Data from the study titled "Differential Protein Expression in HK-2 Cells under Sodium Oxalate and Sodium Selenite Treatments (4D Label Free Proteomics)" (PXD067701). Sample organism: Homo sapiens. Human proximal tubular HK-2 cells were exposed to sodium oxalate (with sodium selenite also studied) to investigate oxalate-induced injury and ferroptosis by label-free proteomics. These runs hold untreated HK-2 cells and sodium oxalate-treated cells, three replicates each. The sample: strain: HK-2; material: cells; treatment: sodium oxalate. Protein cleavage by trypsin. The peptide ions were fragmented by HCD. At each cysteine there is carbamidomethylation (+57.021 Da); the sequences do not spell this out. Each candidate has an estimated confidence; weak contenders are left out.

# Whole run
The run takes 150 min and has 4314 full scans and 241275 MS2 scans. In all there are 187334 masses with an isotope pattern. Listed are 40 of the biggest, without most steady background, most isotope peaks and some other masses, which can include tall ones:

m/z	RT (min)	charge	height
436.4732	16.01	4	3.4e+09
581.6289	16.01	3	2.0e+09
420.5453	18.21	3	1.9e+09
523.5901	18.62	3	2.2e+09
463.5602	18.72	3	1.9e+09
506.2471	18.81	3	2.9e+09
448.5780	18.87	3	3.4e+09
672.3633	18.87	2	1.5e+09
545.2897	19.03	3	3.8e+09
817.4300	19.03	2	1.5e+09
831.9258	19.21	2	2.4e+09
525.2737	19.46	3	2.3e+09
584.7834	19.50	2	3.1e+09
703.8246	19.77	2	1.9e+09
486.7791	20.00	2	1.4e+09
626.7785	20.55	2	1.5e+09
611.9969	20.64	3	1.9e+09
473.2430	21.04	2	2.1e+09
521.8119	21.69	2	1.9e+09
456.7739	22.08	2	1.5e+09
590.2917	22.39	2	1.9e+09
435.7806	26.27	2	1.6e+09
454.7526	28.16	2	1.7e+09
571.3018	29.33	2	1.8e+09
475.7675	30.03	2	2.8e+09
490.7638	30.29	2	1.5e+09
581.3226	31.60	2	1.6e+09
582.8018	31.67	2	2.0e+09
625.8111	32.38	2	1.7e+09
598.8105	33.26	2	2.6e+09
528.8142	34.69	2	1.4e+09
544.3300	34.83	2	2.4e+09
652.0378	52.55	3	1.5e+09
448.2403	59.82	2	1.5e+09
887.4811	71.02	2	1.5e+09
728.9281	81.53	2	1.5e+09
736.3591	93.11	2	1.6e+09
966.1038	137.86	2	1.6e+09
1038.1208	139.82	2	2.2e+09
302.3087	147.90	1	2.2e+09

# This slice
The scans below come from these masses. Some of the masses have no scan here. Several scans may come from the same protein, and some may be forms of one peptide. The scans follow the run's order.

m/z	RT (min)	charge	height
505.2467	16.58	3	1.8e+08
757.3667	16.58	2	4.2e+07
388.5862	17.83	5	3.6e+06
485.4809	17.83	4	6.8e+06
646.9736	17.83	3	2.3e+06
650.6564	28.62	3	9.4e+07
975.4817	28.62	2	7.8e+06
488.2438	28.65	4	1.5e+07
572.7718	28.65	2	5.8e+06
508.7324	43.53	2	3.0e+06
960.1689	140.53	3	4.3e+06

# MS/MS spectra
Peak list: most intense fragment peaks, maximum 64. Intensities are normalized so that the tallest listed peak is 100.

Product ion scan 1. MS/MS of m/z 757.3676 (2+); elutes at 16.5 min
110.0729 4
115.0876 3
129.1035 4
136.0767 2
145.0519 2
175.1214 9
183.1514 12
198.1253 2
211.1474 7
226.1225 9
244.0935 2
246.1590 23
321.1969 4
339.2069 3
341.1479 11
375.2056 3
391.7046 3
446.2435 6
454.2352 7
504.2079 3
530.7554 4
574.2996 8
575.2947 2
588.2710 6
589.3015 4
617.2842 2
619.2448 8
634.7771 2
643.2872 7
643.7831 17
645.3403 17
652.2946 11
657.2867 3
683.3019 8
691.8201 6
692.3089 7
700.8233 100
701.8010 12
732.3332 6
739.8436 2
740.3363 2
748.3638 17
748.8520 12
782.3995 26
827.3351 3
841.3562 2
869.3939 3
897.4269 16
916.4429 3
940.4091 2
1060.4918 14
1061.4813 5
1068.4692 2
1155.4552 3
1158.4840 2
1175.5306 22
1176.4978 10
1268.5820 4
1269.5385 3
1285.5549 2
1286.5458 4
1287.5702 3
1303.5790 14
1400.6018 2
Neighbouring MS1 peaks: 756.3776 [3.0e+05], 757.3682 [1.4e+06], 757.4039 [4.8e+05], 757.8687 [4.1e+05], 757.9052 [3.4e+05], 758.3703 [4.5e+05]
What each peak is:
y1	175.1214
y2	246.1590
y3	375.2056
y4	446.2435
y5	574.2996
y6	645.3403
y7	782.3995
y7(2+)	391.7046
y8	897.4269
y9	1060.4918
y9(2+)	530.7554
y10	1175.5306
y10(2+)	588.2710
y11	1303.5790
y11(2+)	652.2946
y12(2+)	700.8233
b2	211.1474
b3	339.2069
b4	454.2352
b6	732.3332
b7	869.3939
b9	1068.4692
b11	1268.5820
b11(2+)	634.7771
y10-NH3	1158.4840
y11-H2O	1285.5549
y11-NH3	1286.5458
y11-H2O(2+)	643.2872
y11-NH3(2+)	643.7831
y12-H2O(2+)	691.8201
y12-NH3(2+)	692.3089
b3-H2O	321.1969
a2	183.1514
precursor-H2O(2+)	748.3638
precursor-NH3(2+)	748.8520
int(PQ-CO)	198.1253
int(PQ)	226.1225
int(QD)	244.0935
int(PQD)	341.1479
int(PQDYD)	619.2448
H immonium	110.0729
Y immonium	136.0767
Ranking:
1. LPQDYDHAQAEAR: almost certain, 99%

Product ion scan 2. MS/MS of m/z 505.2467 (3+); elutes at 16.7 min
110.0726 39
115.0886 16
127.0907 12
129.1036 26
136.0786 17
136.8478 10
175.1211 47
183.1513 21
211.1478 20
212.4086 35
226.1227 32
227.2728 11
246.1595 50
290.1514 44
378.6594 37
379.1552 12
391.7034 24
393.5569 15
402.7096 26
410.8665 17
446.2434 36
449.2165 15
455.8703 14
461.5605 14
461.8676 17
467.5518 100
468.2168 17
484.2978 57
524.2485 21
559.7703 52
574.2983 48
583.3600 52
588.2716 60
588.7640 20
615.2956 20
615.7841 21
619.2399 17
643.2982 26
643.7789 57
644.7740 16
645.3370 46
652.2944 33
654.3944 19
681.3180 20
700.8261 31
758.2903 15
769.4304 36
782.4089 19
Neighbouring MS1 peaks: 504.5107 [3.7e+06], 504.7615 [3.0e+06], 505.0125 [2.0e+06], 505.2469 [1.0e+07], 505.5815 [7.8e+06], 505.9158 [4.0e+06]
The same neutral mass as scan 1, in a different charge state and at about the same time. Shared peaks include scan 1's y4, y5, y6, y7, y7(2+), y10(2+), y11(2+) and y12(2+).
What each peak is:
y1	175.1211
y2	246.1595
y4	446.2434
y5	574.2983
y6	645.3370
y7	782.4089
y7(2+)	391.7034
y8(2+)	449.2165
y10(2+)	588.2716
y11(2+)	652.2944
y12(2+)	700.8261
y12(3+)	467.5518
b2	211.1478
y11-H2O(2+)	643.2982
y11-NH3(2+)	643.7789
a2	183.1513
int(PQDYD)	619.2399
H immonium	110.0726
Y immonium	136.0786
Ranking:
1. LPQDYDHAQAEAR: almost certain, 99%

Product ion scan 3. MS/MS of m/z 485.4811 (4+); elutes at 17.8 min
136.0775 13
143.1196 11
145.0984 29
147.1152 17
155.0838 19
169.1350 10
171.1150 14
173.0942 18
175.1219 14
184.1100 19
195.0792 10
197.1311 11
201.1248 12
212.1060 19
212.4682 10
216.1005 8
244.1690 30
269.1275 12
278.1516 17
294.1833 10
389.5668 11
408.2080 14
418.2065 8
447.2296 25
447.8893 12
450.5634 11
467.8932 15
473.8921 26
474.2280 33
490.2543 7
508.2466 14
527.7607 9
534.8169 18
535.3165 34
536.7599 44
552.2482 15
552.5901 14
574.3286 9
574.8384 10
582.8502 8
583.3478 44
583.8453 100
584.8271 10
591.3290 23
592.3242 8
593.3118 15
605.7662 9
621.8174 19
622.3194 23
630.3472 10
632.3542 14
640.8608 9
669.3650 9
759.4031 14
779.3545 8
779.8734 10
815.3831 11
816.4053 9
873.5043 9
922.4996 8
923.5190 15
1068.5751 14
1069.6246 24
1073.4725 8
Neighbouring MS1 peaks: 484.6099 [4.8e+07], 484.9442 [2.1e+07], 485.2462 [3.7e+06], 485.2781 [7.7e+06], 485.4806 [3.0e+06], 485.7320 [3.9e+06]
What each peak is:
y1	147.1152
y2	294.1833
y5	669.3650
y9	1073.4725
y10(2+)	605.7662
y13(2+)	779.3545
y14(3+)	552.2482
b2	171.1150
a2	143.1196
Ranking:
1. LGNPAEFHDSSDHHTFK: highly likely, 85%

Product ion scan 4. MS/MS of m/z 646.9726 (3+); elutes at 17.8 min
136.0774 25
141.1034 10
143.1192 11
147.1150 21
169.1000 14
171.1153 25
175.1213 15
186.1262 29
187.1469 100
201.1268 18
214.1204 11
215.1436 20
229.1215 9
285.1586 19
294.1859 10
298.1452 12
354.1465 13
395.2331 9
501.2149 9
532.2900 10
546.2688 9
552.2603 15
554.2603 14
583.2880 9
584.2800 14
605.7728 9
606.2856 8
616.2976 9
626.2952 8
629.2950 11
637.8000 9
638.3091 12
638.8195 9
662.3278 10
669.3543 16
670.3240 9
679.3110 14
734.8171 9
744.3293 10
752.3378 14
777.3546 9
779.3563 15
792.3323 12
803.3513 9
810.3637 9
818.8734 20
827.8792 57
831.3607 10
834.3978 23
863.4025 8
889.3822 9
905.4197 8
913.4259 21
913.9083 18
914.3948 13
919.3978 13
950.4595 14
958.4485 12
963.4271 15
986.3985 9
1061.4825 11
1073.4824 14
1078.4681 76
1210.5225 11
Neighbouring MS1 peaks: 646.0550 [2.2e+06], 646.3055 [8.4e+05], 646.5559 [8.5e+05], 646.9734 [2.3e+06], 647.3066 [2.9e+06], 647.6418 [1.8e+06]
The same neutral mass as scan 3, at another charge and at about the same time. The peaks in common include that scan's b2, y1, y2, y5, y9, y10(2+) and y13(2+).
What each peak is:
y1	147.1150
y2	294.1859
y3	395.2331
y4	532.2900
y5	669.3543
y8	958.4485
y9	1073.4824
y10	1210.5225
y10(2+)	605.7728
y11(2+)	679.3110
y13(2+)	779.3563
y14(2+)	827.8792
y16(2+)	913.4259
b2	171.1153
b3	285.1586
y12-H2O(2+)	734.8171
y14-H2O(2+)	818.8734
b9-H2O	963.4271
a2	143.1192
int(PAE)	298.1452
Ranking:
1. LGNPAEFHDSSDHHTFK: almost certain, 99%

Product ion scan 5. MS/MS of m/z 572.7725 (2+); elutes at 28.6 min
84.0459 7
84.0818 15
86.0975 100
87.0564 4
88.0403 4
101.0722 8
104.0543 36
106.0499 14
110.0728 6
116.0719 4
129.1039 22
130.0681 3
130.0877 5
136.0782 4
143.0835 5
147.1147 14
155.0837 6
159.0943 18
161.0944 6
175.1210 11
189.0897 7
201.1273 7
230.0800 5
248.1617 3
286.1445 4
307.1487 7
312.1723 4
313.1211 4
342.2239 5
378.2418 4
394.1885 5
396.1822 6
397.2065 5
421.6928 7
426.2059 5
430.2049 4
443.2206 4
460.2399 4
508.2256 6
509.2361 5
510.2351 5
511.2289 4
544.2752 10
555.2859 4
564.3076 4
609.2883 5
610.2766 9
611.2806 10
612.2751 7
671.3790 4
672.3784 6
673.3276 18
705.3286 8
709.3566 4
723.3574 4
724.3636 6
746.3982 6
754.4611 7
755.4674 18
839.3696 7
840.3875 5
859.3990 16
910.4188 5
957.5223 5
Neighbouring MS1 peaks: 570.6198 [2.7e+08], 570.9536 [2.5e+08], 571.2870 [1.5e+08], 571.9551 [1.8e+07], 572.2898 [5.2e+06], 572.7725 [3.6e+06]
What each peak is:
y1	175.1210
y3	443.2206
y4	544.2752
y5	673.3276
y6	859.3990
y6(2+)	430.2049
b3	286.1445
y6-NH3(2+)	421.6928
a1	88.0403
E-H2O immonium	84.0459
L/I immonium	86.0975
M immonium	104.0543
H immonium	110.0728
W immonium	159.0943
Ranking:
1. DGLWETMHR: more likely than not, 65%

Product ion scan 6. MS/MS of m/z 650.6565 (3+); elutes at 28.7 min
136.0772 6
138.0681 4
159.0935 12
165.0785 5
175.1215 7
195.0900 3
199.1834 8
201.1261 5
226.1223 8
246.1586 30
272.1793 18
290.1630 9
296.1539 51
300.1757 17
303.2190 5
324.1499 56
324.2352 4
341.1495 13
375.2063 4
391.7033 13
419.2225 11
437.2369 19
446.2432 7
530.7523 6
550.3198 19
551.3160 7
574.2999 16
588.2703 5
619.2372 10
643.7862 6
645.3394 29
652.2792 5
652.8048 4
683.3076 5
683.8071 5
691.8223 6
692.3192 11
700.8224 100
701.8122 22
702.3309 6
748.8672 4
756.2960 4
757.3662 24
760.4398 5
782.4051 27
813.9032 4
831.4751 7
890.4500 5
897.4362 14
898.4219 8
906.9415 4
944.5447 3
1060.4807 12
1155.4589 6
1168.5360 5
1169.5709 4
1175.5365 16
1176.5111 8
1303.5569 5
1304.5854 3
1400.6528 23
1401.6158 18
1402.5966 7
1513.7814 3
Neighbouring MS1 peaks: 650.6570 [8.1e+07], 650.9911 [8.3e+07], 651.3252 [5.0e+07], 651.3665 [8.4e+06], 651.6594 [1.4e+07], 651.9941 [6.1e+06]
Against scan 1, the neutral mass is about 436.23 Da heavier. The peaks in common include that scan's y8, y9, y9(2+), y10, y10(2+), y11, y11(2+) and y12(2+). Shifted by that mass: scan 1's b4 to 890.4500 (b7 here), b6 to 1168.5360 (b9 here).
What each peak is:
y1	175.1215
y2	246.1586
y3	375.2063
y4	446.2432
y5	574.2999
y6	645.3394
y7	782.4051
y7(2+)	391.7033
y8	897.4362
y9	1060.4807
y9(2+)	530.7523
y10	1175.5365
y10(2+)	588.2703
y11	1303.5569
y11(2+)	652.2792
y12	1400.6528
y12(2+)	700.8224
y13(2+)	757.3662
y14(2+)	813.9032
y15(2+)	906.9415
b2	324.1499
b3	437.2369
b4	550.3198
b7	890.4500
b9	1168.5360
y11-NH3(2+)	643.7862
y12-H2O(2+)	691.8223
y12-NH3(2+)	692.3192
y15-NH3(2+)	898.4219
b3-H2O	419.2225
a2	296.1539
int(PQ)	226.1223
int(WI-CO)	272.1793
int(WI)	300.1757
int(PQD)	341.1495
Y immonium	136.0772
W immonium	159.0935
Ranking:
1. HWILPQDYDHAQAEAR: almost certain, 99%

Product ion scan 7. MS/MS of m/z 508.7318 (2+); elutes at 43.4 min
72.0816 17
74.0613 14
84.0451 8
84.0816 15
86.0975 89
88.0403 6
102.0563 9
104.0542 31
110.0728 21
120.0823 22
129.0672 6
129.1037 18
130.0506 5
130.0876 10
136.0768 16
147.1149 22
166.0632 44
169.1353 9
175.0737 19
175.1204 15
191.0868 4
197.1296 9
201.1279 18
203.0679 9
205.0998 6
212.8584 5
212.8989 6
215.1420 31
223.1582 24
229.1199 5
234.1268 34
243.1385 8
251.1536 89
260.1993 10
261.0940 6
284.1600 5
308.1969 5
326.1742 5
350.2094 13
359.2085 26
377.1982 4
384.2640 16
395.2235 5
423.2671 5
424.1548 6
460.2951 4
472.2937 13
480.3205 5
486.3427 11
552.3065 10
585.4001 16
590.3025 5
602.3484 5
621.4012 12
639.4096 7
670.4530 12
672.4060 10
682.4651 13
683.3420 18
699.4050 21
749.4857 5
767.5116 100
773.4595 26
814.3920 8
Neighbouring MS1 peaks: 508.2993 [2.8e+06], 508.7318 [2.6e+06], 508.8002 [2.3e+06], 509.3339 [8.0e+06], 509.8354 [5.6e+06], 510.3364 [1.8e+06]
What each peak is:
y1	147.1149
y2	260.1993
y3	423.2671
y4	552.3065
y5	683.3420
y6	814.3920
b2	203.0679
y1-H2O	129.1037
y1-NH3	130.0876
a1	88.0403
a2	175.0737
int(MEY)	424.1548
E-H2O immonium	84.0451
K-NH3 immonium	84.0816
L/I immonium	86.0975
E immonium	102.0563
M immonium	104.0542
Y immonium	136.0768
Ranking:
1. DSMMEYLK: highly likely, 95%

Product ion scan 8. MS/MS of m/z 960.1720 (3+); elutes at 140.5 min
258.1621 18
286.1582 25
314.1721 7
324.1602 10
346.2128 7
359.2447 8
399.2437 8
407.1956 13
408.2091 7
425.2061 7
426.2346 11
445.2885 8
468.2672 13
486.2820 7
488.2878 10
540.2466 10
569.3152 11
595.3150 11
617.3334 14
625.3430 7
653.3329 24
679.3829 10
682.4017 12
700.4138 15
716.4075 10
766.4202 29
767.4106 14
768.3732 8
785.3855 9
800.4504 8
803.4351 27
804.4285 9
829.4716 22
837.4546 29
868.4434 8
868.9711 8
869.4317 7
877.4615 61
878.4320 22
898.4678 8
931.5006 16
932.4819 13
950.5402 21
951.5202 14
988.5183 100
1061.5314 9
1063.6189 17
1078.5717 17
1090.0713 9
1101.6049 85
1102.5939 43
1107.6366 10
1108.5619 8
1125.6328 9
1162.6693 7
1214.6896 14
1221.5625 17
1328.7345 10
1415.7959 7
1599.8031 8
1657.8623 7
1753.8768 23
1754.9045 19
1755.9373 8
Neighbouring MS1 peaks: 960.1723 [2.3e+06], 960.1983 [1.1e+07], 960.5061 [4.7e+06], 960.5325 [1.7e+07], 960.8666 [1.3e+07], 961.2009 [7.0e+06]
What each peak is:
y3	346.2128
y4	445.2885
y6	679.3829
y7	766.4202
y8	837.4546
y9	950.5402
y10	1063.6189
y16(2+)	829.4716
b3	314.1721
b7	785.3855
b8	898.4678
b9	1061.5314
b10	1221.5625
Ranking:
1. EAILNDEIYCPPETAVLLASYAVQAK: highly likely, 90%

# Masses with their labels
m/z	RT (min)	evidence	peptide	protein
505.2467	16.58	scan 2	LPQDYDHAQAEAR	RCN1
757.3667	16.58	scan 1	LPQDYDHAQAEAR	RCN1
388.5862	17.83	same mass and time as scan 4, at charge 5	LGNPAEFHDSSDHHTFK	RCN1
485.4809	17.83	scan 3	LGNPAEFHDSSDHHTFK	RCN1
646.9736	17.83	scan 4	LGNPAEFHDSSDHHTFK	RCN1
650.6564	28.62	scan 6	HWILPQDYDHAQAEAR	RCN1
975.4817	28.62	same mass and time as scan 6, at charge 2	HWILPQDYDHAQAEAR	RCN1
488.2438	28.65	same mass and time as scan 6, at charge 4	HWILPQDYDHAQAEAR	RCN1
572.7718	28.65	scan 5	DGLWETMHR (uncertain)	PDP1, if the peptide is right
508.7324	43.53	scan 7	DSMMEYLK	RDX
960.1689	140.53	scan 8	EAILNDEIYCPPETAVLLASYAVQAK	RDX

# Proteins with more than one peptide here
- Scans 1, 2, 3, 4 and 6: 3 peptides of Reticulocalbin-1 (RCN1, Q15293). These scans cover residues 149-165 and 271-286 of its 331 residues.
- Scans 7 and 8: 2 peptides of Radixin (RDX, P35241). These scans cover residues 108-133 and 186-193 of its 583 residues.